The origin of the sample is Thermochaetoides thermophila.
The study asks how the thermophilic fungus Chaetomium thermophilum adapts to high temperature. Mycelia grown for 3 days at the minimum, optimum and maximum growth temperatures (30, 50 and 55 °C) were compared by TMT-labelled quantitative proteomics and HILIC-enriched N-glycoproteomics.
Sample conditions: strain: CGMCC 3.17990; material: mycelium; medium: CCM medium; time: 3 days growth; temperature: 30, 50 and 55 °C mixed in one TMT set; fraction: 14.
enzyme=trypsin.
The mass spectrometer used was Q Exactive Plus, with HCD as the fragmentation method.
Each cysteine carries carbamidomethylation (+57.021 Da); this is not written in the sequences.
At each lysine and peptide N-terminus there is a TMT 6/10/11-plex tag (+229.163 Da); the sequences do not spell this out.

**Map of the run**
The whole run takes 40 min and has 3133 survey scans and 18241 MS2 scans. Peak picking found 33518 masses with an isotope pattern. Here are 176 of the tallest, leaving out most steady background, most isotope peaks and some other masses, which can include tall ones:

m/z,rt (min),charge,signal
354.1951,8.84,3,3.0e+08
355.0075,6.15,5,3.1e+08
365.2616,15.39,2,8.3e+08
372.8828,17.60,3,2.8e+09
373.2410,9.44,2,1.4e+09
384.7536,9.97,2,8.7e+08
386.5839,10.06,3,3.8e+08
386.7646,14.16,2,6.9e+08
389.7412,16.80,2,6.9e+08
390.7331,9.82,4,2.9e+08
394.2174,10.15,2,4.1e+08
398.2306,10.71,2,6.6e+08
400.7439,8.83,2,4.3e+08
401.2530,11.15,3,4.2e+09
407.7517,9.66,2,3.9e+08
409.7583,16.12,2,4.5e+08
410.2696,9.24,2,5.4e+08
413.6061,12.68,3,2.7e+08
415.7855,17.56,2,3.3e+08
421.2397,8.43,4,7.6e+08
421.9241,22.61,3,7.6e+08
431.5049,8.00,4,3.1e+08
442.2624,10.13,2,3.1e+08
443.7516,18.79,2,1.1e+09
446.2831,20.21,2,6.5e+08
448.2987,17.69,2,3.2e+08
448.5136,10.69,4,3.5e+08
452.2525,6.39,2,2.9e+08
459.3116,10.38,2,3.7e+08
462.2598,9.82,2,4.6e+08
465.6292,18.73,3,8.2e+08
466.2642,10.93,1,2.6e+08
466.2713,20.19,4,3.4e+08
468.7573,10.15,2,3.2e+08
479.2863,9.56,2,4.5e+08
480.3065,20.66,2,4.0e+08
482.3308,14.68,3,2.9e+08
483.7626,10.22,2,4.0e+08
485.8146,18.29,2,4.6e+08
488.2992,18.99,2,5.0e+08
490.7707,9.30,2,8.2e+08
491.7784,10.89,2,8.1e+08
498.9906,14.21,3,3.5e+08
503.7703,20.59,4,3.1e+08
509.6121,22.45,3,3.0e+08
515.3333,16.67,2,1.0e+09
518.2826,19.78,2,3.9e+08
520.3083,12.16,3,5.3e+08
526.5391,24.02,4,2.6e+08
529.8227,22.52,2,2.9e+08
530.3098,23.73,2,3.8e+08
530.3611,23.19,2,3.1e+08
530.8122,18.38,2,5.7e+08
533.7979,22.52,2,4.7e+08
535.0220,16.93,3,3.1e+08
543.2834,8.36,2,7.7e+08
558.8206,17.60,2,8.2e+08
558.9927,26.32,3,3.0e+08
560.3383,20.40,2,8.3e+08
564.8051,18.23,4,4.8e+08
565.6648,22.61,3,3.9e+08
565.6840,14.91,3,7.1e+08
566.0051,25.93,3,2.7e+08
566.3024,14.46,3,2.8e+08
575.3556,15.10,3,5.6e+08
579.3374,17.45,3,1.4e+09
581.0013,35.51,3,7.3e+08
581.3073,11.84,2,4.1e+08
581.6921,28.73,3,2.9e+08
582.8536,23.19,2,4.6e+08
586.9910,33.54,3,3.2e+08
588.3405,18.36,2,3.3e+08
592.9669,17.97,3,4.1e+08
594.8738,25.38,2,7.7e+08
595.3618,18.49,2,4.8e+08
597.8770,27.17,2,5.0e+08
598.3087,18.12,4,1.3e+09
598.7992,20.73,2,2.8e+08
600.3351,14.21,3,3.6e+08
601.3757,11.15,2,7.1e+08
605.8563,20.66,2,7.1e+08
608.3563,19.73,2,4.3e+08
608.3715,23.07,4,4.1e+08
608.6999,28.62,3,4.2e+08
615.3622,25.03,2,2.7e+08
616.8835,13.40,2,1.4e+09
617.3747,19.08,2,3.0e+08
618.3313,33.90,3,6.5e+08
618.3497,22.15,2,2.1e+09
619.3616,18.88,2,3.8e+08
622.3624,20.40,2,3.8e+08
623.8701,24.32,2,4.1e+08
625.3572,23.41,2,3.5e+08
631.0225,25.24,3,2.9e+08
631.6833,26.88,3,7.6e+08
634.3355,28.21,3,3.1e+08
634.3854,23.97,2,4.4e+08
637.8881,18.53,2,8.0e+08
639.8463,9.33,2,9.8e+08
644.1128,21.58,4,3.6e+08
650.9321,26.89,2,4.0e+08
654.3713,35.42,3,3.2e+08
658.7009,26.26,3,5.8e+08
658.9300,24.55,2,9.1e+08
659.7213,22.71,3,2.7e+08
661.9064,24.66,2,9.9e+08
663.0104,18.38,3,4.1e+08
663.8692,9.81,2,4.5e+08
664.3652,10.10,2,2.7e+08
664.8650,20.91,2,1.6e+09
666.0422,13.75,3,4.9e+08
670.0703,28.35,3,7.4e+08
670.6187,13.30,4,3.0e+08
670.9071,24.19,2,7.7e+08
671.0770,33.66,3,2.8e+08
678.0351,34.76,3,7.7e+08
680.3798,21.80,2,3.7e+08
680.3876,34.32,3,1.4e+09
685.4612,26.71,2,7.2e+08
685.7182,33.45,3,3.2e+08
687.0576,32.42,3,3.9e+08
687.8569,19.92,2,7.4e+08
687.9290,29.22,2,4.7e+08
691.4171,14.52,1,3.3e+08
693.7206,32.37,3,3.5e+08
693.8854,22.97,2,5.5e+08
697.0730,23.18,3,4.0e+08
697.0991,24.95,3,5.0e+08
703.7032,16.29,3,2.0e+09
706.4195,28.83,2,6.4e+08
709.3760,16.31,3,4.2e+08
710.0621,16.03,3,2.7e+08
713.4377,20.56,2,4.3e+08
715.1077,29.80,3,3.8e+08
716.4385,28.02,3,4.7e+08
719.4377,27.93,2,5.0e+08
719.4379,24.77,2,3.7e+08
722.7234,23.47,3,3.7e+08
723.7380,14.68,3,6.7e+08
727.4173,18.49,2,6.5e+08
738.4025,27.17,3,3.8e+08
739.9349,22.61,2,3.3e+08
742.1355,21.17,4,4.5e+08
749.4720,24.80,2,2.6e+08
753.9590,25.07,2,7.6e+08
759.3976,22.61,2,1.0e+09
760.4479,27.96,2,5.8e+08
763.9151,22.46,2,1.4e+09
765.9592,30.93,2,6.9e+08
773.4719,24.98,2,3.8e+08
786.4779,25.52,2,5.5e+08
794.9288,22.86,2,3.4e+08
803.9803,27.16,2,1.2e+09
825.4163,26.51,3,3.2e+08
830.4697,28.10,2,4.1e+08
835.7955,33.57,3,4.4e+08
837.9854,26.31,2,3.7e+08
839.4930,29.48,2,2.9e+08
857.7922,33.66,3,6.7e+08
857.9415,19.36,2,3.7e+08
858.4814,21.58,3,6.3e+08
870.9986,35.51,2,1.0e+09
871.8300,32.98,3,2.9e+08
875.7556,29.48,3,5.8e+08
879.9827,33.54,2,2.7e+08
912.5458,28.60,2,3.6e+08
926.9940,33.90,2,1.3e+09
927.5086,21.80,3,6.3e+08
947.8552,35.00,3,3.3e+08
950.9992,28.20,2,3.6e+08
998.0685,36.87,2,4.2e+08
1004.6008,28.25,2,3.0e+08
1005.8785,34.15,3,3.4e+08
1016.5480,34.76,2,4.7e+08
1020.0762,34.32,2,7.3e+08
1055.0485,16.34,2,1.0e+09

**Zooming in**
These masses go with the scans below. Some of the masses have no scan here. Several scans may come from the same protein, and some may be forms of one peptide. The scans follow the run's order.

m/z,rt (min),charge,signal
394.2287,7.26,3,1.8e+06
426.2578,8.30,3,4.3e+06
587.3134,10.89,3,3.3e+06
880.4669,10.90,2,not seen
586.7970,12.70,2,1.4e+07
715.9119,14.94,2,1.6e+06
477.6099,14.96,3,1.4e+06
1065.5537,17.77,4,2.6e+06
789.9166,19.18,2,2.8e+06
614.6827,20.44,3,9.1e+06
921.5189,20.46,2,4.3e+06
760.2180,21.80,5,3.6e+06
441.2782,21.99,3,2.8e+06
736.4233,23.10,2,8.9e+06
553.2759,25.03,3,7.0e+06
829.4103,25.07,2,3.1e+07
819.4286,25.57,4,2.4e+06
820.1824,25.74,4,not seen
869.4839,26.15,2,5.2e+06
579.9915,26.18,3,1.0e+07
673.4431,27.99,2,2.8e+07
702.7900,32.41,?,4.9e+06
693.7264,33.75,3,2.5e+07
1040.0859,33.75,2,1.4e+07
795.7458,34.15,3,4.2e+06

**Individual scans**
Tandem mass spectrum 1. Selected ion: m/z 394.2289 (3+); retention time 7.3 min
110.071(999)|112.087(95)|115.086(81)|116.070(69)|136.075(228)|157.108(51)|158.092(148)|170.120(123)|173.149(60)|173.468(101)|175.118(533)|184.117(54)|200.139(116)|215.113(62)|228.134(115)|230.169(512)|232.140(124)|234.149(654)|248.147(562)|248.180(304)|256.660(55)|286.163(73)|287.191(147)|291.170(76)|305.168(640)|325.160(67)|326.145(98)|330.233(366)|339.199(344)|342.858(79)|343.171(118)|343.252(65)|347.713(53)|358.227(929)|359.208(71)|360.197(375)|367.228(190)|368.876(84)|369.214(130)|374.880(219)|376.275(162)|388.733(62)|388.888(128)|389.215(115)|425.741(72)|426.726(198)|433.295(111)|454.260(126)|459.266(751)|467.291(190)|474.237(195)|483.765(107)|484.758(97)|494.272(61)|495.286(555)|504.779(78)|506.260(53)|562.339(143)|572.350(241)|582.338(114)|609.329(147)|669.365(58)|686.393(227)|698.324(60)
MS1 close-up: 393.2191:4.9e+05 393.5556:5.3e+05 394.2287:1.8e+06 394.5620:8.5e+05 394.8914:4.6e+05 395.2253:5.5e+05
Fragment matches:
175.118 → y1 +R
232.140 → y2 +G
360.197 → y3 +Q
459.266 → y4 +V
572.350 → y5 +I
686.393 → y6 +N
287.191 → b1 +G
358.227 → b2 +A
495.286 → b3 +H
248.147 → b3++
609.329 → b4 +N
305.168 → b4++
157.108 → y1-H2O
158.092 → y1-NH3
215.113 → y2-NH3
343.171 → y3-NH3
669.365 → y6-NH3
330.233 → a2
467.291 → a3
200.139 → NI-CO internal
228.134 → NI internal
110.071 → H immonium
112.087 → R-NH3 immonium
230.169 → tag ion
What it could be:
1. GAHNIVQGR | almost certain

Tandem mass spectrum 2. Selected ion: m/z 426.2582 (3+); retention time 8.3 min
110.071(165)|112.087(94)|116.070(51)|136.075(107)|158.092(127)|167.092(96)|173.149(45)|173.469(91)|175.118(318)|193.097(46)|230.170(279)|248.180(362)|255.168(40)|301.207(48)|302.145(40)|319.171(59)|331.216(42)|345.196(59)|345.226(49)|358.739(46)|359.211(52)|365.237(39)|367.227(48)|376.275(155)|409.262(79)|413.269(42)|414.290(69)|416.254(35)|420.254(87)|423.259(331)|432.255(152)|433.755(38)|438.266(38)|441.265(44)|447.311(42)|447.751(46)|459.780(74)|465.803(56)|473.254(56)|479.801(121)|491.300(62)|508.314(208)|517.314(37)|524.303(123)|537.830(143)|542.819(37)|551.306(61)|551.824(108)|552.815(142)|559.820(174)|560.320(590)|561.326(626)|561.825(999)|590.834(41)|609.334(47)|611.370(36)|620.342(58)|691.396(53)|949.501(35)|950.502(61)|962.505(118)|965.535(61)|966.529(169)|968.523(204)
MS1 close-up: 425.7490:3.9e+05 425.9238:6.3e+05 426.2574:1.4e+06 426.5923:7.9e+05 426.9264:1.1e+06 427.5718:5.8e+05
Fragment matches:
175.118 → y1 +R
319.171 → y3 +GS
432.255 → y4 +I
459.780 → y6++ +KE
359.211 → b1 +E
358.739 → b2++ +K
423.259 → b3++ +E
479.801 → b4++ +I
508.314 → b5++ +G
551.824 → b6++ +S
158.092 → y1-NH3
302.145 → y3-NH3
542.819 → b6-H2O++
331.216 → a1
420.254 → precursor-H2O+++
112.087 → R-NH3 immonium
230.170 → tag ion
What it could be:
1. EKEIGSR | highly likely

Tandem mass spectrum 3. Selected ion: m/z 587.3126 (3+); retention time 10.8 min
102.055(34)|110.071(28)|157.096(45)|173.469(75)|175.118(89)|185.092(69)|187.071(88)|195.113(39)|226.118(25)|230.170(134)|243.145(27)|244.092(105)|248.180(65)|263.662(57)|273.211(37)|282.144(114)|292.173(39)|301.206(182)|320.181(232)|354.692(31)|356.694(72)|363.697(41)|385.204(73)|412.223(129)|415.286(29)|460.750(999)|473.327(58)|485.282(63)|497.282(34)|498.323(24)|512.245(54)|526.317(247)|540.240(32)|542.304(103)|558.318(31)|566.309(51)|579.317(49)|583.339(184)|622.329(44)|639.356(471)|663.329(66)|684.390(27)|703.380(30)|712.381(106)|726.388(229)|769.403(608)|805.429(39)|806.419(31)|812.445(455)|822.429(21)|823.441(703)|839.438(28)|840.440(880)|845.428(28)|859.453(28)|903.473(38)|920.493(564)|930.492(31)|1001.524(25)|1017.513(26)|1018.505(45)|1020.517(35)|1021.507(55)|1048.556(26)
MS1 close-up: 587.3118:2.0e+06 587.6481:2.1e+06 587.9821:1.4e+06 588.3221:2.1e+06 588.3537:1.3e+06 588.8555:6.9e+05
Fragment matches:
175.118 → y1 +R
485.282 → y4 +PVN
243.145 → y4++
542.304 → y5 +G
639.356 → y6 +P
320.181 → y6++
726.388 → y7 +S
363.697 → y7++
823.441 → y8 +P
412.223 → y8++
920.493 → y9 +P
460.750 → y9++
1048.556 → y11 +GA
301.206 → b1 +A
526.317 → b3 +PQ
583.339 → b4 +G
712.381 → b5 +E
769.403 → b6 +G
840.440 → b7 +A
622.329 → y6-NH3
354.692 → y7-H2O++
805.429 → y8-H2O
806.419 → y8-NH3
903.473 → y9-NH3
566.309 → b4-NH3
822.429 → b7-H2O
1017.513 → b9-NH3
273.211 → a1
498.323 → a3
684.390 → a5
812.445 → a7
157.096 → PS-CO internal
185.092 → PS internal
187.071 → GE internal
195.113 → PP internal
226.118 → PQ internal
244.092 → GEG internal
282.144 → PPS internal
540.240 → PQGEGA internal
102.055 → E immonium
230.170 → tag ion
What it could be:
1. APQGEGAPPSPGPVNR | almost certain

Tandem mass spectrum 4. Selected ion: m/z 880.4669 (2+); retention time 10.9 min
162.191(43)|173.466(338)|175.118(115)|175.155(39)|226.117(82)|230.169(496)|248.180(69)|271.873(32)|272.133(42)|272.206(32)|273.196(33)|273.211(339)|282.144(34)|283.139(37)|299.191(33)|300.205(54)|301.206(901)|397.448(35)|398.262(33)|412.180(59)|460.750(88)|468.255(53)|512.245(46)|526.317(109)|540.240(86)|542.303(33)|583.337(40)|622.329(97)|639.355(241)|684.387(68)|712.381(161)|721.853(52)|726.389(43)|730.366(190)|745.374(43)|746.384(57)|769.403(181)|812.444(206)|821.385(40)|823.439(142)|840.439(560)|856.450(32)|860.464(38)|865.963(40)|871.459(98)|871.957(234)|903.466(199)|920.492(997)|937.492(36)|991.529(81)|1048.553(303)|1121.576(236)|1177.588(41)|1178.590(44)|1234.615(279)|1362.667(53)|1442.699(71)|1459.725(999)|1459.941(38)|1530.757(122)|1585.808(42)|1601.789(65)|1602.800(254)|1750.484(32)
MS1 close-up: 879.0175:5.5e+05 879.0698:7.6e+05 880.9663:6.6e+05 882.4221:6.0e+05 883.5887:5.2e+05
Same neutral mass as scan 3, in a different charge state and at about the same time. The peaks in common include that scan's y1, y5, y6, y7, y8, y9, y9++ and y11.
Fragment matches:
175.118 → y1 +R
542.303 → y5
639.355 → y6 +P
726.389 → y7 +S
823.439 → y8 +P
920.492 → y9 +P
460.750 → y9++
991.529 → y10 +A
1048.553 → y11 +G
1177.588 → y12 +E
1234.615 → y13 +G
1362.667 → y14 +Q
1459.725 → y15 +P
730.366 → y15++
301.206 → b1 +A
398.262 → b2 +P
526.317 → b3 +Q
583.337 → b4 +G
712.381 → b5 +E
769.403 → b6 +G
840.439 → b7 +A
937.492 → b8 +P
1121.576 → b10 +PS
1585.808 → b15
272.133 → y2-NH3
468.255 → y4-NH3
622.329 → y6-NH3
903.466 → y9-NH3
1442.699 → y15-NH3
721.853 → y15-NH3++
273.211 → a1
684.387 → a5
812.444 → a7
871.459 → precursor-H2O++
871.957 → precursor-NH3++
226.117 → PQ internal
282.144 → PPS internal
283.139 → PQG internal
412.180 → PQGE internal
540.240 → PQGEGA internal
230.169 → tag ion
1178.590 → y12 isotope
What it could be:
1. APQGEGAPPSPGPVNR | almost certain

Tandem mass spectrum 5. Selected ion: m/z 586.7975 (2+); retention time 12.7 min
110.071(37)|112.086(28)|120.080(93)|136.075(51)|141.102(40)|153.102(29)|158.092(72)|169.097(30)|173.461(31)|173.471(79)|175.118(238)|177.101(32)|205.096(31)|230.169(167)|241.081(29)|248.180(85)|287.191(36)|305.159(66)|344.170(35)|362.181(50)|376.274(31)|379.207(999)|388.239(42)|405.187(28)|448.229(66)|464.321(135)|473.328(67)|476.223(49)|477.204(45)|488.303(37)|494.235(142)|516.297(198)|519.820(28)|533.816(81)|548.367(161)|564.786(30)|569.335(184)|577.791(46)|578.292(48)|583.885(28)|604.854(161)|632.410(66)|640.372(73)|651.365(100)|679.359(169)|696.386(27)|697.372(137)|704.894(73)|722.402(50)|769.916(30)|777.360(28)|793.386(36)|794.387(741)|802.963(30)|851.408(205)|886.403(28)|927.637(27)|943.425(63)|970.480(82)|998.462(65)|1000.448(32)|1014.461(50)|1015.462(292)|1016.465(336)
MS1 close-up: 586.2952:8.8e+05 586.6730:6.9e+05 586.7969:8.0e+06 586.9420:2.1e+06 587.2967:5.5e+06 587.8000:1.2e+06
Fragment matches:
175.118 → y1 +R
379.207 → y3 +GF
494.235 → y4 +N(+0.98)
886.403 → y7 +TQY
287.191 → b1 +G
388.239 → b2 +T
516.297 → b3 +Q
679.359 → b4 +Y
794.387 → b5 +N(+0.98)
851.408 → b6 +G
158.092 → y1-NH3
305.159 → y2-NH3
362.181 → y3-NH3
476.223 → y4-H2O
477.204 → y4-NH3
777.360 → b5-NH3
488.303 → a3
651.365 → a4
577.791 → precursor-H2O++
177.101 → GF-CO internal
205.096 → GF internal
112.086 → R-NH3 immonium
120.080 → F immonium
136.075 → Y immonium
230.169 → tag ion
578.292 → precursor-H2O++ isotope
What it could be:
1. GTQYN(+0.98)GFR | almost certain

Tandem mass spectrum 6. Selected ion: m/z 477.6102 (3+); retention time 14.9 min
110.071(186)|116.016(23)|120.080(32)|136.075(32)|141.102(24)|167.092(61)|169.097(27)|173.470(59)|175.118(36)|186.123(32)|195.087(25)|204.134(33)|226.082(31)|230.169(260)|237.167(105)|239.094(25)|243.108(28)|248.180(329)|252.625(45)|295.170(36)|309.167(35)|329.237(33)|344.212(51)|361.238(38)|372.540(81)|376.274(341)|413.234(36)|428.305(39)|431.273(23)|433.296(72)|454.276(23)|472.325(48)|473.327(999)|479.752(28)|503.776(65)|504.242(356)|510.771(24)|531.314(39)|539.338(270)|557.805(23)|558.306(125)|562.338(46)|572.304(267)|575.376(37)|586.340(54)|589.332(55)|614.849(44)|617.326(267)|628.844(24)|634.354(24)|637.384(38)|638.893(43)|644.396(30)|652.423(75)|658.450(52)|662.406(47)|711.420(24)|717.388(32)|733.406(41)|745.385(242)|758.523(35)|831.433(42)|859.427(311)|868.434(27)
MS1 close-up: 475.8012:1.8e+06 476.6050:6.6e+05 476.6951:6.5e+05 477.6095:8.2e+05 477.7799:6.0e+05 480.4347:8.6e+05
Fragment matches:
376.274 → y1 +K
473.327 → y2 +P
237.167 → y2++
344.212 → b1 +N
504.242 → b2 +C
617.326 → b3 +L
745.385 → b4 +Q
859.427 → b5 +N
589.332 → a3
717.388 → a4
831.433 → a5
243.108 → QN internal
230.169 → tag ion
What it could be:
1. NCLQNVPK | almost certain

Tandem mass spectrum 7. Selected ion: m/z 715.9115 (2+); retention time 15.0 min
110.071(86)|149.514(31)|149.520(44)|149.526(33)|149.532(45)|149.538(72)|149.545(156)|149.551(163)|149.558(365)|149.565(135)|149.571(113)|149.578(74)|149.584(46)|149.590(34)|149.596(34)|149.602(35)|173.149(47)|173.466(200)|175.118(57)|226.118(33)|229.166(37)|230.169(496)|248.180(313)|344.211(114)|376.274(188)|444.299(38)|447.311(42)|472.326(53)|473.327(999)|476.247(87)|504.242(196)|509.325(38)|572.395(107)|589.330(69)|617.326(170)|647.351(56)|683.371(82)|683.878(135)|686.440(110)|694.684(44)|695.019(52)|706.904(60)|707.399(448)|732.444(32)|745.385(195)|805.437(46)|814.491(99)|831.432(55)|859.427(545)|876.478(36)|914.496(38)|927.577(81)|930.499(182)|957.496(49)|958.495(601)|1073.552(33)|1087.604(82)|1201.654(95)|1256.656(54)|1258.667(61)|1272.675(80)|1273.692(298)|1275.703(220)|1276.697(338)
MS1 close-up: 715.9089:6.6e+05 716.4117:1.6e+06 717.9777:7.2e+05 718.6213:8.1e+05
Same neutral mass as scan 6, in a different charge state and at about the same time. Shared peaks include that scan's b1, b2, b3, b4, b5, y1 and y2.
Fragment matches:
376.274 → y1 +K
473.327 → y2 +P
572.395 → y3 +V
686.440 → y4 +N
814.491 → y5 +Q
927.577 → y6 +L
1087.604 → y7 +C
344.211 → b1 +N
504.242 → b2 +C
617.326 → b3 +L
745.385 → b4 +Q
859.427 → b5 +N
958.495 → b6 +V
476.247 → a2
589.330 → a3
831.432 → a5
930.499 → a6
706.904 → precursor-H2O++
707.399 → precursor-NH3++
230.169 → tag ion
What it could be:
1. NCLQNVPK | almost certain

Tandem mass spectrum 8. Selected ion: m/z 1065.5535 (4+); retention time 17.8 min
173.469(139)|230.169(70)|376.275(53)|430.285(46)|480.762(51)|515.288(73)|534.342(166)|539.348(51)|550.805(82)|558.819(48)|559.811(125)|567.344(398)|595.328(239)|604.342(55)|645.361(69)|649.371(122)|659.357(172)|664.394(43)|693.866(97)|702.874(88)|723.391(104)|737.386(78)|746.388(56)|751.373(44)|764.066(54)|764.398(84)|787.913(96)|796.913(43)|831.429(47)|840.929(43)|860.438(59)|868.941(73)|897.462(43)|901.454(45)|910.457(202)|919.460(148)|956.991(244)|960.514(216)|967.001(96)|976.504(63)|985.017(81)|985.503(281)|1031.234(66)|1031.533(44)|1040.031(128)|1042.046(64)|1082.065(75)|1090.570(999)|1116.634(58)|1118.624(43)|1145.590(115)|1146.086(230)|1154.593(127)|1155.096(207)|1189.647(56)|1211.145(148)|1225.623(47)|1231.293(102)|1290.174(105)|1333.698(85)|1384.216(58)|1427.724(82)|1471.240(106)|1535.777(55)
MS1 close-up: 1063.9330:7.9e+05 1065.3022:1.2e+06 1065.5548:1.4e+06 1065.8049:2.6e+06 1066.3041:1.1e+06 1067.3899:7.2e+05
Fragment matches:
376.275 → y1 +K
534.342 → y3 +AS
649.371 → y4 +D
764.398 → y5 +D
960.514 → y7 +PV
480.762 → y7++
723.391 → y11++
956.991 → y16++
985.503 → y17++ +G
1042.046 → y18++ +L
1090.570 → y19++ +P
1154.593 → y20++ +Q
1211.145 → y21++ +I
1290.174 → y23++ +GT
1333.698 → y24++ +S
1384.216 → y25++ +T
1427.724 → y26++ +S
1471.240 → y27++ +S
1231.293 → y35+++
430.285 → b2 +LS
567.344 → b3 +H
664.394 → b4 +P
1118.624 → b9
559.811 → b9++
1189.647 → b10 +A
595.328 → b10++
659.357 → b11++ +Q
702.874 → b12++ +S
746.388 → b13++ +S
796.913 → b14++ +T
868.941 → b16++ +SG
919.460 → b17++ +T
1040.031 → b19++ +IQ
976.504 → y17-H2O++
1082.065 → y19-NH3++
1145.590 → y20-H2O++
1146.086 → y20-NH3++
515.288 → b8-H2O++
550.805 → b9-H2O++
693.866 → b12-H2O++
737.386 → b13-H2O++
787.913 → b14-H2O++
831.429 → b15-H2O++
910.457 → b17-H2O++
967.001 → b18-H2O++
539.348 → a3
230.169 → tag ion
1155.096 → y20++ isotope
What it could be:
1. LSHPPQGTAAQSSTSGTIQPLGPPSADRETVPVDDASK at M+1 | almost certain

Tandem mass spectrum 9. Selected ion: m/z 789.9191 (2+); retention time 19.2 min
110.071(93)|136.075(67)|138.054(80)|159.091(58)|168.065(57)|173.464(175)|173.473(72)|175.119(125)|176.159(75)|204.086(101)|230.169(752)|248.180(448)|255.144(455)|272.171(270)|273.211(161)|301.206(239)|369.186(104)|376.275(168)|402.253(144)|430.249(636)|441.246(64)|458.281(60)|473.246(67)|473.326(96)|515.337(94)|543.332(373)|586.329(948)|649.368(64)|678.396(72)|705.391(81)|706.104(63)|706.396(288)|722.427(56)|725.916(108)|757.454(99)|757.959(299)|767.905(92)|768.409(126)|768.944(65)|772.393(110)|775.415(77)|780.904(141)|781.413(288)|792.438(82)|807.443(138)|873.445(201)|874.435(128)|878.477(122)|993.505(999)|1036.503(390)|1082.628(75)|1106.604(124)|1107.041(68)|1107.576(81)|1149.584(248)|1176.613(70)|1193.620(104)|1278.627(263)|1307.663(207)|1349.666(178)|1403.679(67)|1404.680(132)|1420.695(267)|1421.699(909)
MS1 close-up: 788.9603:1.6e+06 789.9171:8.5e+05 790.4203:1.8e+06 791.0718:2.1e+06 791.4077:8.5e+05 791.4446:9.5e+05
Fragment matches:
175.119 → y1 +R
272.171 → y2 +P
473.246 → y4 +SN
586.329 → y5 +L
772.393 → y7 +AD
873.445 → y8 +T
1036.503 → y9 +Y
1149.584 → y10 +I
1278.627 → y11 +E
301.206 → b1 +A
430.249 → b2 +E
543.332 → b3 +I
706.396 → b4 +Y
807.443 → b5 +T
878.477 → b6 +A
993.505 → b7 +D
1193.620 → b9 +LS
1307.663 → b10 +N
255.144 → y2-NH3
369.186 → y3-NH3
273.211 → a1
402.253 → a2
515.337 → a3
678.396 → a4
136.075 → Y immonium
230.169 → tag ion
What it could be:
1. AEIYTADLSNPR | almost certain

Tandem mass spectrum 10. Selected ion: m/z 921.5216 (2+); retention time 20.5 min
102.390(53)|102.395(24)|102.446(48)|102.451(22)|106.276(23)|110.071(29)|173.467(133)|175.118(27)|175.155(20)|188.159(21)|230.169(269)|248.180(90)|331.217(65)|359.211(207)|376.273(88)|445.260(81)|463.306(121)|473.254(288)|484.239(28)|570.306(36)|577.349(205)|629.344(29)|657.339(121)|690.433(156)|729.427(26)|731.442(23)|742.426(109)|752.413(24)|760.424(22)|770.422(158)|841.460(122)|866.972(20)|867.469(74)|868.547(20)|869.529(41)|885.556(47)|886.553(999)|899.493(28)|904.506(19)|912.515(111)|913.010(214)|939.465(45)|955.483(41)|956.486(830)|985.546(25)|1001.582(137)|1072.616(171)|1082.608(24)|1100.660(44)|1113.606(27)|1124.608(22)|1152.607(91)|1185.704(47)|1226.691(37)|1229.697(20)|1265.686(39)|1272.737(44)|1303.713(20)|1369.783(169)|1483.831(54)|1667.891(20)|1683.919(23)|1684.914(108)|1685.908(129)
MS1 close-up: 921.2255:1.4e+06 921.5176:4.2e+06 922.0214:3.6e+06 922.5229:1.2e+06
Fragment matches:
376.273 → y1 +K
463.306 → y2 +S
577.349 → y3 +N
690.433 → y4 +L
886.553 → y6 +PV
1001.582 → y7 +D
1072.616 → y8 +A
1185.704 → y9 +I
1272.737 → y10 +S
1369.783 → y11 +P
1483.831 → y12 +N
359.211 → b1 +E
473.254 → b2 +N
570.306 → b3 +P
657.339 → b4 +S
770.422 → b5 +I
841.460 → b6 +A
956.486 → b7 +D
1152.607 → b9 +PV
1265.686 → b10 +L
868.547 → y6-H2O
869.529 → y6-NH3
752.413 → b5-H2O
939.465 → b7-NH3
331.217 → a1
445.260 → a2
629.344 → a4
742.426 → a5
1124.608 → a9
912.515 → precursor-H2O++
913.010 → precursor-NH3++
484.239 → PSIAD internal
230.169 → tag ion
What it could be:
1. ENPSIADPVLNSK | almost certain

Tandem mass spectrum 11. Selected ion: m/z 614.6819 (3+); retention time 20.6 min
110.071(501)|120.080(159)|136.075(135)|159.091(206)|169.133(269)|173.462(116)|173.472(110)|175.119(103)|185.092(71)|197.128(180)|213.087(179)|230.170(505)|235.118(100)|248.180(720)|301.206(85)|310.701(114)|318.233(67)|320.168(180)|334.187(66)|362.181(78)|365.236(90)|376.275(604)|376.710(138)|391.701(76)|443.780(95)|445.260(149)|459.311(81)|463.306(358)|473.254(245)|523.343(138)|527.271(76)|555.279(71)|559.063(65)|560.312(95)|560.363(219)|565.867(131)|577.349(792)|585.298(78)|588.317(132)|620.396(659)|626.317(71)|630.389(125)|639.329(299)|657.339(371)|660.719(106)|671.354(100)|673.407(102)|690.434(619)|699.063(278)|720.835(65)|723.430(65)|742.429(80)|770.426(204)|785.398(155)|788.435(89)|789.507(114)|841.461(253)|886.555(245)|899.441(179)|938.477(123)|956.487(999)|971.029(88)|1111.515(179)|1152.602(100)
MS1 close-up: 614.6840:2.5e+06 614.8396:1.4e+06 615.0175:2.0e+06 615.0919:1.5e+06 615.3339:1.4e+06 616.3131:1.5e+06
The same neutral mass as scan 10, at another charge and at about the same time. Recurring here: scan 10's b6, b7, b9, y1, y2, y3, y4 and y6.
Fragment matches:
376.275 → y1 +K
463.306 → y2 +S
577.349 → y3 +N
690.434 → y4 +L
789.507 → y5 +V
886.555 → y6 +P
443.780 → y6++
473.254 → b2 +EN
657.339 → b4 +PS
770.426 → b5 +I
841.461 → b6 +A
956.487 → b7 +D
1152.602 → b9 +PV
673.407 → y4-NH3
639.329 → b4-H2O
938.477 → b7-H2O
445.260 → a2
742.429 → a5
169.133 → PV-CO internal
185.092 → PS internal
197.128 → PV internal
213.087 → DP internal
230.170 → tag ion
What it could be:
1. ENPSIADPVLNSK | almost certain
Probably mixed in: NTPENNPDIPFK, 3+, precursor 615.33. Ions: y2 523.343, y3 620.396, b4 671.354, b5 785.398, b6 899.441, b8 1111.515

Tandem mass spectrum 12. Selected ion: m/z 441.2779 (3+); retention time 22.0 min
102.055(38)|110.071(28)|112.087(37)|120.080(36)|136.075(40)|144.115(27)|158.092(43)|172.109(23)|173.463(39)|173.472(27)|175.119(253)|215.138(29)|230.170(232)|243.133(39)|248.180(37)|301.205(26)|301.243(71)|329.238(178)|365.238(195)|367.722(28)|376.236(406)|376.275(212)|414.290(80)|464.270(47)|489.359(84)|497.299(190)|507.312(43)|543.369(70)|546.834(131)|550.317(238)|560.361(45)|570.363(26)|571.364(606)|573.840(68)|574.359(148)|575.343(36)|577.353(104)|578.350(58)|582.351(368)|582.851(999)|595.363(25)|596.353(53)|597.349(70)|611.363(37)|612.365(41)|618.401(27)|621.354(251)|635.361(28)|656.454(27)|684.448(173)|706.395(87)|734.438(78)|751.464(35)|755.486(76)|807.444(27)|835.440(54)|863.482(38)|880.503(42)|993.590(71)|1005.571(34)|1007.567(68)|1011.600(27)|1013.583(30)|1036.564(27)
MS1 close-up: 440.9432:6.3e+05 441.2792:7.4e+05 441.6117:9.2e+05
Fragment matches: -
What it could be: none found

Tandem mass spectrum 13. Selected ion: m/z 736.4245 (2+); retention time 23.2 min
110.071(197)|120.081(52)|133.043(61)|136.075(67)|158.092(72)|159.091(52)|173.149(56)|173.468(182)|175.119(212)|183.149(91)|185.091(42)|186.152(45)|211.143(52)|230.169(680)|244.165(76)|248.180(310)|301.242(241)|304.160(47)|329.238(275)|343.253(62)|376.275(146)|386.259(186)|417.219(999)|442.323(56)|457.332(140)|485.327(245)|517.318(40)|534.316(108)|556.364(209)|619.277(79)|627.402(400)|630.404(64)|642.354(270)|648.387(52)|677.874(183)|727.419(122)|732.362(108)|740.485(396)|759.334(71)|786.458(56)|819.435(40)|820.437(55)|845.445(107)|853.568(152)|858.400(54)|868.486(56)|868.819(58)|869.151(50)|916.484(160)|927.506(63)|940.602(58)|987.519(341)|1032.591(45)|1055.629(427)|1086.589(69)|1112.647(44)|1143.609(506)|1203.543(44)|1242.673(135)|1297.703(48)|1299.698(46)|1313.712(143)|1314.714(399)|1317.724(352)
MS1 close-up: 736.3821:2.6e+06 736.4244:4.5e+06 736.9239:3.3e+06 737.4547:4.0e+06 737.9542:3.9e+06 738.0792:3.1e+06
Fragment matches:
175.119 → y1 +R
417.219 → y4 +GQG
619.277 → y6 +SD
732.362 → y7 +I
845.445 → y8 +I
916.484 → y9 +A
987.519 → y10 +A
1086.589 → y11 +V
1143.609 → y12 +G
329.238 → b1 +V
386.259 → b2 +G
485.327 → b3 +V
556.364 → b4 +A
627.402 → b5 +A
740.485 → b6 +I
853.568 → b7 +I
940.602 → b8 +S
1055.629 → b9 +D
1112.647 → b10 +G
158.092 → y1-NH3
301.242 → a1
457.332 → a3
727.419 → precursor-H2O++
230.169 → tag ion
What it could be:
1. VGVAAIISDGQGR | almost certain

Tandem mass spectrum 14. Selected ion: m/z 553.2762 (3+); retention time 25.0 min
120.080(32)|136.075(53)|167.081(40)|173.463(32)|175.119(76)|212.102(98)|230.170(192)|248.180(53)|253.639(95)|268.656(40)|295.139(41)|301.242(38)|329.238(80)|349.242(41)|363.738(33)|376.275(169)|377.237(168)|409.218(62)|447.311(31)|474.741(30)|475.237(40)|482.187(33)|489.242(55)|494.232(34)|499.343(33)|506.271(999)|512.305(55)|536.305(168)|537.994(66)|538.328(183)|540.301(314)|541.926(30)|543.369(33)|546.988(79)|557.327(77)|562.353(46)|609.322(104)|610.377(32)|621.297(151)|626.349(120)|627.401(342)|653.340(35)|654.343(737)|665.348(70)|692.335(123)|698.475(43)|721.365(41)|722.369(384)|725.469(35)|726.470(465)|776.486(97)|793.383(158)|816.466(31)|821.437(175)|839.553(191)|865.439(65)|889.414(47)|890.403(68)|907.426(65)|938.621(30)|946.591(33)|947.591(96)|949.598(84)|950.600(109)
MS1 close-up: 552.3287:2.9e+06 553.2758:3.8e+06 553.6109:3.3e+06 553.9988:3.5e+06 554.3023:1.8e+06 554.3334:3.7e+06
Fragment matches:
175.119 → y1 +R
409.218 → y3 +FS
506.271 → y4 +P
253.639 → y4++
621.297 → y5 +D
692.335 → y6 +A
793.383 → y7 +T
907.426 → y8 +N
377.237 → b1 +F
540.301 → b2 +Y
654.343 → b3 +N
865.439 → b5 +PN
489.242 → y4-NH3
889.414 → y8-H2O
890.403 → y8-NH3
494.232 → y9-NH3++
349.242 → a1
512.305 → a2
626.349 → a3
212.102 → NP internal
120.080 → F immonium
136.075 → Y immonium
230.170 → tag ion
What it could be:
1. FYNPNTADPFSR | almost certain
Probably mixed in: VIGQVLVGECK, 3+, precursor 554.00. Ions: y1 376.275, b3 499.343, y2 536.305, b4 627.401, y3 665.348, y4 722.369, b5 726.470, y5 821.437, b6 839.553, b7 938.621

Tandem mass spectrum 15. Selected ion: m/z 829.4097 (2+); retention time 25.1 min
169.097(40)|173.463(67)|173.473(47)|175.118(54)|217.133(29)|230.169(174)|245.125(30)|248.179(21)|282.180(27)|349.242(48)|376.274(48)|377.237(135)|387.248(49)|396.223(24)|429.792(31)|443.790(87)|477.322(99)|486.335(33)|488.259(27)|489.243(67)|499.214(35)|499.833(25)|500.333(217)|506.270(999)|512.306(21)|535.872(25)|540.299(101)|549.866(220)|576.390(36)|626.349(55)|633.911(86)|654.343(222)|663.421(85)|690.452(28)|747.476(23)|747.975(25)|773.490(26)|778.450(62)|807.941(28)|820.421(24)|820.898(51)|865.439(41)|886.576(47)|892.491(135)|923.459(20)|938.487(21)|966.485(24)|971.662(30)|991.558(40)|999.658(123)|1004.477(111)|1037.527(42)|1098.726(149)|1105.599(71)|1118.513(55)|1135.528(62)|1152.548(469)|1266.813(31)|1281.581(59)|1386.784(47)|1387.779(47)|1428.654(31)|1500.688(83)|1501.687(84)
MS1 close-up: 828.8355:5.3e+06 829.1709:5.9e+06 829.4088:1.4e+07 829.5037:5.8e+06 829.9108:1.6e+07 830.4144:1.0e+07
Same neutral mass as scan 14, in a different charge state and at about the same time. Recurring here: scan 14's b1, b2, b3, b5, y1 and y4.
Fragment matches:
175.118 → y1 +R
506.270 → y4 +PFS
1004.477 → y9
1118.513 → y10 +N
1281.581 → y11 +Y
377.237 → b1 +F
540.299 → b2 +Y
654.343 → b3 +N
865.439 → b5 +PN
966.485 → b6 +T
1037.527 → b7 +A
1152.548 → b8 +D
245.125 → y2-NH3
488.259 → y4-H2O
489.243 → y4-NH3
1135.528 → b8-NH3
349.242 → a1
512.306 → a2
626.349 → a3
938.487 → a6
820.898 → precursor-NH3++
499.214 → PNTAD internal
230.169 → tag ion
What it could be:
1. FYNPNTADPFSR | almost certain
Probably mixed in: KGELLVPAINVNDSVTK, 3+, precursor 828.84. Ions: y1 376.274, y2 477.322, y3 576.390, y4 663.421, b3 773.490, y5 778.450, b4 886.576, y6 892.491, y7 991.558, b5 999.658, b6 1098.726, y8 1105.599, b8 1266.813

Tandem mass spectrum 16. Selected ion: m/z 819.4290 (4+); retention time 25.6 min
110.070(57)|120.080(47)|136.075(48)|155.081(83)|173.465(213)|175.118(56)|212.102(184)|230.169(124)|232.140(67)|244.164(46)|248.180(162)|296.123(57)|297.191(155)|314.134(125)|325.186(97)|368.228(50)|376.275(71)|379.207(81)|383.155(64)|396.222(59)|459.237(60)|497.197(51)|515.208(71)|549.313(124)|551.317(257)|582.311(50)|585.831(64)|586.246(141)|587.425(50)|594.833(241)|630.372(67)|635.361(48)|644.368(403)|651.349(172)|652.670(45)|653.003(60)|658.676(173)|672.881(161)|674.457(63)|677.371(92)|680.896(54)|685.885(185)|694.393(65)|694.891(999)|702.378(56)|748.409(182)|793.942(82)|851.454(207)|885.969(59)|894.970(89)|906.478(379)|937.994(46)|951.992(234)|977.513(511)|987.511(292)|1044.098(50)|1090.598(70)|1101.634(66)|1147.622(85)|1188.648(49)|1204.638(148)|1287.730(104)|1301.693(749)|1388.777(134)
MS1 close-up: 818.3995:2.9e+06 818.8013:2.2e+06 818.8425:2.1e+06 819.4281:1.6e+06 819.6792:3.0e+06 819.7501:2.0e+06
Fragment matches:
175.118 → y1 +R
232.140 → y2 +G
379.207 → y3 +F
549.313 → y5 +GL
677.371 → y6 +Q
748.409 → y7 +A
906.478 → y9 +SA
977.513 → y10 +A
1090.598 → y11 +I
1147.622 → y12 +G
1204.638 → y13 +G
1301.693 → y14 +P
651.349 → y14++
587.425 → b1 +K
674.457 → b2 +S
1101.634 → b7
551.317 → b7++
594.833 → b8++ +S
1287.730 → b9 +V
644.368 → b9++
1388.777 → b10 +T
694.891 → b10++
793.942 → b12++ +PT
851.454 → b13++ +D
894.970 → b14++ +S
951.992 → b15++ +N
987.511 → b16++ +A
585.831 → b8-H2O++
635.361 → b9-H2O++
685.885 → b10-H2O++
885.969 → b14-H2O++
155.081 → PG internal
212.102 → PGG internal
296.123 → PTD-H2O internal
314.134 → PTD internal
325.186 → PGGI internal
396.222 → PGGIA internal
515.208 → PTDSN internal
586.246 → PTDSNA internal
120.080 → F immonium
230.169 → tag ion
What it could be:
1. KSPGASDSVTPTDSNAPGGIASAAQGLFGR | almost certain

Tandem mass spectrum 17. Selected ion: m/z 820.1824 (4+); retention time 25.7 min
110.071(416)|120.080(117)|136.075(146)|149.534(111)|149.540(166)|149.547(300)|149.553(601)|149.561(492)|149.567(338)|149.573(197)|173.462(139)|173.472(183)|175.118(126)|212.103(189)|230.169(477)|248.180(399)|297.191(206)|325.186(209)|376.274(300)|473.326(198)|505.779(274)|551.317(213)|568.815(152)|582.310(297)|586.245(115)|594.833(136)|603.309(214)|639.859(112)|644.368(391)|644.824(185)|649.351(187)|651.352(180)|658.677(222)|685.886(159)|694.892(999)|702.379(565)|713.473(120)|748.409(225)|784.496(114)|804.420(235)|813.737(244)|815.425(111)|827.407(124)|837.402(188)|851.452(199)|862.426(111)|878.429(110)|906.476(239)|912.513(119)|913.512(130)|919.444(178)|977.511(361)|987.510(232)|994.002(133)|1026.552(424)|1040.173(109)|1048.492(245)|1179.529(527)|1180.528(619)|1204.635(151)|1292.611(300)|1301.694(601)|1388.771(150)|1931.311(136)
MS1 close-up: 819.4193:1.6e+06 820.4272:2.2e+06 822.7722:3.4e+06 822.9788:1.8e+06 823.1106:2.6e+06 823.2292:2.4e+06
Fragment matches:
175.118 → y1 +R
748.409 → y7
906.476 → y9 +SA
977.511 → y10 +A
1204.635 → y13 +GGI
1301.694 → y14 +P
651.352 → y14++
551.317 → b7++
594.833 → b8++ +S
644.368 → b9++ +V
1388.771 → b10 +T
694.892 → b10++
851.452 → b13++ +PTD
987.510 → b16++ +SNA
1292.611 → y28-NH3++
685.886 → b10-H2O++
212.103 → PGG internal
325.186 → PGGI internal
586.245 → PTDSNA internal
120.080 → F immonium
230.169 → tag ion
What it could be:
1. KSPGASDSVTPTDSNAPGGIASAAQGLFGR at M+3 | highly likely

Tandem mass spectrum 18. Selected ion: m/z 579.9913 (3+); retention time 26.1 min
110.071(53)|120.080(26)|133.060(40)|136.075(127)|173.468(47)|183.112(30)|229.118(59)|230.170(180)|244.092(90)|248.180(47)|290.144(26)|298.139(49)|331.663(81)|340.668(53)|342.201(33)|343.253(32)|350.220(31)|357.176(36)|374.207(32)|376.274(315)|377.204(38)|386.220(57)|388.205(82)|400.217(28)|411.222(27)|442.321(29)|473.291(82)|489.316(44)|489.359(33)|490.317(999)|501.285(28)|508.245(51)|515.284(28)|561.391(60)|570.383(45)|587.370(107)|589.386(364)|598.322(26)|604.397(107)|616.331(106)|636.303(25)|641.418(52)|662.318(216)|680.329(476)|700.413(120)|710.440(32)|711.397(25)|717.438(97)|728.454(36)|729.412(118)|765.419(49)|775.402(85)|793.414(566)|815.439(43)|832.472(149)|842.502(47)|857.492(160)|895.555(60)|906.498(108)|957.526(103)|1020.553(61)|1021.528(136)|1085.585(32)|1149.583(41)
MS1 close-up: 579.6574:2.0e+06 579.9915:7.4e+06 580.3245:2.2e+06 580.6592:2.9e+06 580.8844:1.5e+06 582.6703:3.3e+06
Fragment matches:
376.274 → y1 +K
490.317 → y2 +N
589.386 → y3 +V
717.438 → y4 +Q
832.472 → y5 +D
377.204 → b1 +M(+15.99)
508.245 → b2 +M
680.329 → b4 +AT
793.414 → b5 +L
906.498 → b6 +L
1021.528 → b7 +D
1149.583 → b8 +Q
700.413 → y4-NH3
815.439 → y5-NH3
515.284 → b3-CH4SO
616.331 → b4-CH4SO
662.318 → b4-H2O
729.412 → b5-CH4SO
775.402 → b5-H2O
842.502 → b6-CH4SO
957.526 → b7-CH4SO
1085.585 → b8-CH4SO
765.419 → a5
229.118 → LD internal
244.092 → DQ internal
342.201 → LLD internal
357.176 → LDQ internal
230.170 → tag ion
What it could be:
1. M(+15.99)MATLLDQVNK | highly likely
2. MM(+15.99)ATLLDQVNK | less likely
The fragments leave the site open.

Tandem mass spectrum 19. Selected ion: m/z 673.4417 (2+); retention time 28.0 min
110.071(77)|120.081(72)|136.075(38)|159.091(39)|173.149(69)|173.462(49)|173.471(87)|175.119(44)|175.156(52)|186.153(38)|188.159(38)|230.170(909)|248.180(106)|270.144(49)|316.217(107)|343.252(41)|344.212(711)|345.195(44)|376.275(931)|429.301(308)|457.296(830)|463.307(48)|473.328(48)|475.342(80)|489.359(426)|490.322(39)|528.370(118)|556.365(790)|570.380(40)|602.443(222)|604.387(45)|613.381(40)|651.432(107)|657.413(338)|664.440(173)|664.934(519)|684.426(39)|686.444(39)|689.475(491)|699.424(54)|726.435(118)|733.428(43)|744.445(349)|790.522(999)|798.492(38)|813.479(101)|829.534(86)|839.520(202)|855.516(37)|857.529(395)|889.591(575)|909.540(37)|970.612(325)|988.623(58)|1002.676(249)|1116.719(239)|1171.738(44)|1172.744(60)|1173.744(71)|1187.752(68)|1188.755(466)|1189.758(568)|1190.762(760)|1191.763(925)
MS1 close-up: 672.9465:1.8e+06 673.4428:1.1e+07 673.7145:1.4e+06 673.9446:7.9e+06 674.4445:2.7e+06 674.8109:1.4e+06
Fragment matches:
376.275 → y1 +K
489.359 → y2 +I
602.443 → y3 +L
689.475 → y4 +S
790.522 → y5 +T
889.591 → y6 +V
1002.676 → y7 +L
344.212 → b1 +N
457.296 → b2 +L
556.365 → b3 +V
657.413 → b4 +T
744.445 → b5 +S
857.529 → b6 +L
970.612 → b7 +I
726.435 → b5-H2O
839.520 → b6-H2O
316.217 → a1
429.301 → a2
528.370 → a3
829.534 → a6
664.440 → precursor-H2O++
664.934 → precursor-NH3++
230.170 → tag ion
What it could be:
1. NLVTSLIK | almost certain

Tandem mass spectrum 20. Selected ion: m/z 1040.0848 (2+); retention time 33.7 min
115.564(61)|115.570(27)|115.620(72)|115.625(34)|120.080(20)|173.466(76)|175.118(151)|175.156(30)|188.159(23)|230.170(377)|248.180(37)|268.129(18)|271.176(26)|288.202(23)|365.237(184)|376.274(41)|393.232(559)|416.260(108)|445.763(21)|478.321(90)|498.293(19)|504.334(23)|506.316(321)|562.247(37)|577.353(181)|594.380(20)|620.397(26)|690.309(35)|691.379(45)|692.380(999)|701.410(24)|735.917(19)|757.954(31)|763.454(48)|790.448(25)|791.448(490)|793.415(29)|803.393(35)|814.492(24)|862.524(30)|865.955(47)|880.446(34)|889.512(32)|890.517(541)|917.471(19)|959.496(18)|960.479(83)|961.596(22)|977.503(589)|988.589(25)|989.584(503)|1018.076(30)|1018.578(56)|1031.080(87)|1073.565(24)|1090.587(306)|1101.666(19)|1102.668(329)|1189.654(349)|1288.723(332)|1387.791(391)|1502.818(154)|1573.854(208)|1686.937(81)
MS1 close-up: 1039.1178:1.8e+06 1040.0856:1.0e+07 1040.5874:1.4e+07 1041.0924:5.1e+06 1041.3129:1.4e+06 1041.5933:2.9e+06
Fragment matches:
175.118 → y1 +R
288.202 → y2 +L
416.260 → y3 +Q
793.415 → y6 +TFE
880.446 → y7 +S
977.503 → y8 +P
1090.587 → y9 +L
1189.654 → y10 +V
1288.723 → y11 +V
1502.818 → y13 +DV
1573.854 → y14 +A
1686.937 → y15 +I
393.232 → b1 +Y
506.316 → b2 +I
577.353 → b3 +A
692.380 → b4 +D
791.448 → b5 +V
890.517 → b6 +V
989.584 → b7 +V
1102.668 → b8 +L
1387.791 → b11 +PST
271.176 → y2-NH3
959.496 → y8-H2O
960.479 → y8-NH3
1073.565 → y9-NH3
365.237 → a1
478.321 → a2
763.454 → a5
862.524 → a6
961.596 → a7
1031.080 → precursor-H2O++
562.247 → PSTFE internal
690.309 → PSTFEQ internal
120.080 → F immonium
230.170 → tag ion
What it could be:
1. YIADVVVLPSTFEQLR | almost certain

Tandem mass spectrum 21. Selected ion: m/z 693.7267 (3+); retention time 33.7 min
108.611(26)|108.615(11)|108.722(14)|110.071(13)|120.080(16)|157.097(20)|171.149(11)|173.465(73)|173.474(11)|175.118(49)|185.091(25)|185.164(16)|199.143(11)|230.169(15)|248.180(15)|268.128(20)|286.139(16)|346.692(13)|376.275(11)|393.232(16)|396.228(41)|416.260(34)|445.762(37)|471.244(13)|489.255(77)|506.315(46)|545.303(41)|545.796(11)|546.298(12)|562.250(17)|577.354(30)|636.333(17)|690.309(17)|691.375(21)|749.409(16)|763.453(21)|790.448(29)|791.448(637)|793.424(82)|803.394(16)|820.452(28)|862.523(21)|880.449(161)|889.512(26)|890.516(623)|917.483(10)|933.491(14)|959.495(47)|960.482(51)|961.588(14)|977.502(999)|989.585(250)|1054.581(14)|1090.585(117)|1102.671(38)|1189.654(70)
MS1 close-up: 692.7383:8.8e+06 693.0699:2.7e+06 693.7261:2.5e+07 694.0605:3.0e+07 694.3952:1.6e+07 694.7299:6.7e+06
Same neutral mass as scan 20, in a different charge state and at about the same time. The peaks in common include scan 20's b8, y1, y3, y6, y7, y8, y9 and y10.
Fragment matches:
175.118 → y1 +R
416.260 → y3 +QL
545.303 → y4 +E
346.692 → y5++ +F
793.424 → y6 +T
880.449 → y7 +S
977.502 → y8 +P
489.255 → y8++
1090.585 → y9 +L
545.796 → y9++
1189.654 → y10 +V
393.232 → b1 +Y
506.315 → b2 +I
577.354 → b3 +A
791.448 → b5 +DV
890.516 → b6 +V
989.585 → b7 +V
1102.671 → b8 +L
959.495 → y8-H2O
960.482 → y8-NH3
763.453 → a5
862.523 → a6
961.588 → a7
157.097 → PS-CO internal
171.149 → VV-CO internal
185.091 → PS internal
199.143 → VV internal
286.139 → ADV internal
562.250 → PSTFE internal
690.309 → PSTFEQ internal
120.080 → F immonium
230.169 → tag ion
546.298 → y9++ isotope
What it could be:
1. YIADVVVLPSTFEQLR | almost certain

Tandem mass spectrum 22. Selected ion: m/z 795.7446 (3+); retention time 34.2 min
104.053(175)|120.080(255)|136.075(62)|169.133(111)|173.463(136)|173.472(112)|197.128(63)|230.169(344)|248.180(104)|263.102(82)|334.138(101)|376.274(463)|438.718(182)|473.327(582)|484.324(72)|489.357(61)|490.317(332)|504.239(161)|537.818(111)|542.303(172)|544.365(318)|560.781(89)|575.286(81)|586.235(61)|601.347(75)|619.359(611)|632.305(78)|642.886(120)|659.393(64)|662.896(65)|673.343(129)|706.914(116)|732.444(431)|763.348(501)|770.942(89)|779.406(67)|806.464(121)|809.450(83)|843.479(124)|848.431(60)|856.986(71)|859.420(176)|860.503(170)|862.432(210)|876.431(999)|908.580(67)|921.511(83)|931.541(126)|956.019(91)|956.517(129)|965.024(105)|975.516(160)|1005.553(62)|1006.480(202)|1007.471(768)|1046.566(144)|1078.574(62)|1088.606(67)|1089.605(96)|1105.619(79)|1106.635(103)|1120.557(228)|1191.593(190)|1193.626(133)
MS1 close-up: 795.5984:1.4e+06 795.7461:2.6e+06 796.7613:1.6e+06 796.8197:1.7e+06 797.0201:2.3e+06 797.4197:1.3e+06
Fragment matches:
376.274 → y1 +K
490.317 → y2 +N
619.359 → y3 +E
732.444 → y4 +L
860.503 → y5 +Q
931.541 → y6 +A
1046.566 → y7 +D
1193.626 → y8 +F
575.286 → b3 +ETD
632.305 → b4 +G
763.348 → b5 +M
876.431 → b6 +L
1007.471 → b7 +M
1120.557 → b8 +L
1191.593 → b9 +A
601.347 → y3-H2O
843.479 → y5-NH3
848.431 → a6
263.102 → FD internal
334.138 → AFD internal
104.053 → M immonium
120.080 → F immonium
230.169 → tag ion
What it could be:
1. ETDGMLMLAFDAQLENK at M+1 | almost certain

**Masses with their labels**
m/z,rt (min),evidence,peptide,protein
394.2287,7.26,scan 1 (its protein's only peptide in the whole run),GAHNIVQGR,NUP192 (rests on one peptide)
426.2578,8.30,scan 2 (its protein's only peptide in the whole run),EKEIGSR,Putative aminotransferase class I and II family protein (G0S7D8) (rests on one peptide)
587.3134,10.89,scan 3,APQGEGAPPSPGPVNR,Calcium channel YVC1-like C-terminal transmembrane domain-containing protein (G0S7D3)
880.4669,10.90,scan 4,APQGEGAPPSPGPVNR,Calcium channel YVC1-like C-terminal transmembrane domain-containing protein (G0S7D3)
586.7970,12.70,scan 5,GTQYN(+0.98)GFR,Calcium channel YVC1-like C-terminal transmembrane domain-containing protein (G0S7D3)
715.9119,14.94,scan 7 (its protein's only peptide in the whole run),NCLQNVPK,Uncharacterized protein (G0S9R0) (rests on one peptide)
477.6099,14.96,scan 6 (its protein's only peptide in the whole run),NCLQNVPK,Uncharacterized protein (G0S9R0) (rests on one peptide)
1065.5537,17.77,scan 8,LSHPPQGTAAQSSTSGTIQPLGPPSADRETVPVDDASK at M+1,Calcium channel YVC1-like C-terminal transmembrane domain-containing protein (G0S7D3)
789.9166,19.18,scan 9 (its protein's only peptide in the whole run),AEIYTADLSNPR,2-deoxy-D-gluconate 3-dehydrogenase-like protein (G0S0W4) (rests on one peptide)
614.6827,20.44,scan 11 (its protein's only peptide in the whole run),ENPSIADPVLNSK,Major facilitator superfamily (MFS) profile domain-containing protein (G0S8S9) (rests on one peptide)
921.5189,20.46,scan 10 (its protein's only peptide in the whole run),ENPSIADPVLNSK,Major facilitator superfamily (MFS) profile domain-containing protein (G0S8S9) (rests on one peptide)
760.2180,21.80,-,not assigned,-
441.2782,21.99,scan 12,not assigned,-
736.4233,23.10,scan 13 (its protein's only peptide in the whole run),VGVAAIISDGQGR,Nudix hydrolase domain-containing protein (G0SI13) (rests on one peptide)
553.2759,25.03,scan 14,FYNPNTADPFSR,Calcium channel YVC1-like C-terminal transmembrane domain-containing protein (G0S7D3)
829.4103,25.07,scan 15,FYNPNTADPFSR,Calcium channel YVC1-like C-terminal transmembrane domain-containing protein (G0S7D3)
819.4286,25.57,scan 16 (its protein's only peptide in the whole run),KSPGASDSVTPTDSNAPGGIASAAQGLFGR,DUF7918 domain-containing protein (G0SAM4) (rests on one peptide)
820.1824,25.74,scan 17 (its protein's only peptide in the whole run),KSPGASDSVTPTDSNAPGGIASAAQGLFGR at M+3,DUF7918 domain-containing protein (G0SAM4) (rests on one peptide)
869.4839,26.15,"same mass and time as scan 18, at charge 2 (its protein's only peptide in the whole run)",M(+15.99)MATLLDQVNK (site uncertain),Hsp90 chaperone protein kinase-targeting subunit (G0S6B8) (rests on one peptide)
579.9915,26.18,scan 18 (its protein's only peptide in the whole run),M(+15.99)MATLLDQVNK (site uncertain),Hsp90 chaperone protein kinase-targeting subunit (G0S6B8) (rests on one peptide)
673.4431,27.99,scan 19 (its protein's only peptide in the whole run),NLVTSLIK,Large ribosomal subunit protein bL17m (G0SDJ1) (rests on one peptide)
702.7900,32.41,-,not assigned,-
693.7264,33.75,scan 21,YIADVVVLPSTFEQLR,Calcium channel YVC1-like C-terminal transmembrane domain-containing protein (G0S7D3)
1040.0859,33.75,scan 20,YIADVVVLPSTFEQLR,Calcium channel YVC1-like C-terminal transmembrane domain-containing protein (G0S7D3)
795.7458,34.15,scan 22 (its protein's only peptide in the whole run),ETDGMLMLAFDAQLENK at M+1,Hsp90 chaperone protein kinase-targeting subunit (G0S6B8) (rests on one peptide)

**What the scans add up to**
- Scans 3, 4, 5, 8, 14, 15, 20 and 21: 5 peptides of Calcium channel YVC1-like C-terminal transmembrane domain-containing protein (CTHT_0036450, G0S7D3, Chaetomium thermophilum). These scans cover residues 9-24, 51-66, 272-283, 597-604 and 620-657 of its 721 residues.
- Scans 18 and 22: 2 peptides of Hsp90 chaperone protein kinase-targeting subunit (CTHT_0026190, G0S6B8, Chaetomium thermophilum). These scans cover residues 127-137 and 282-298 of its 503 residues.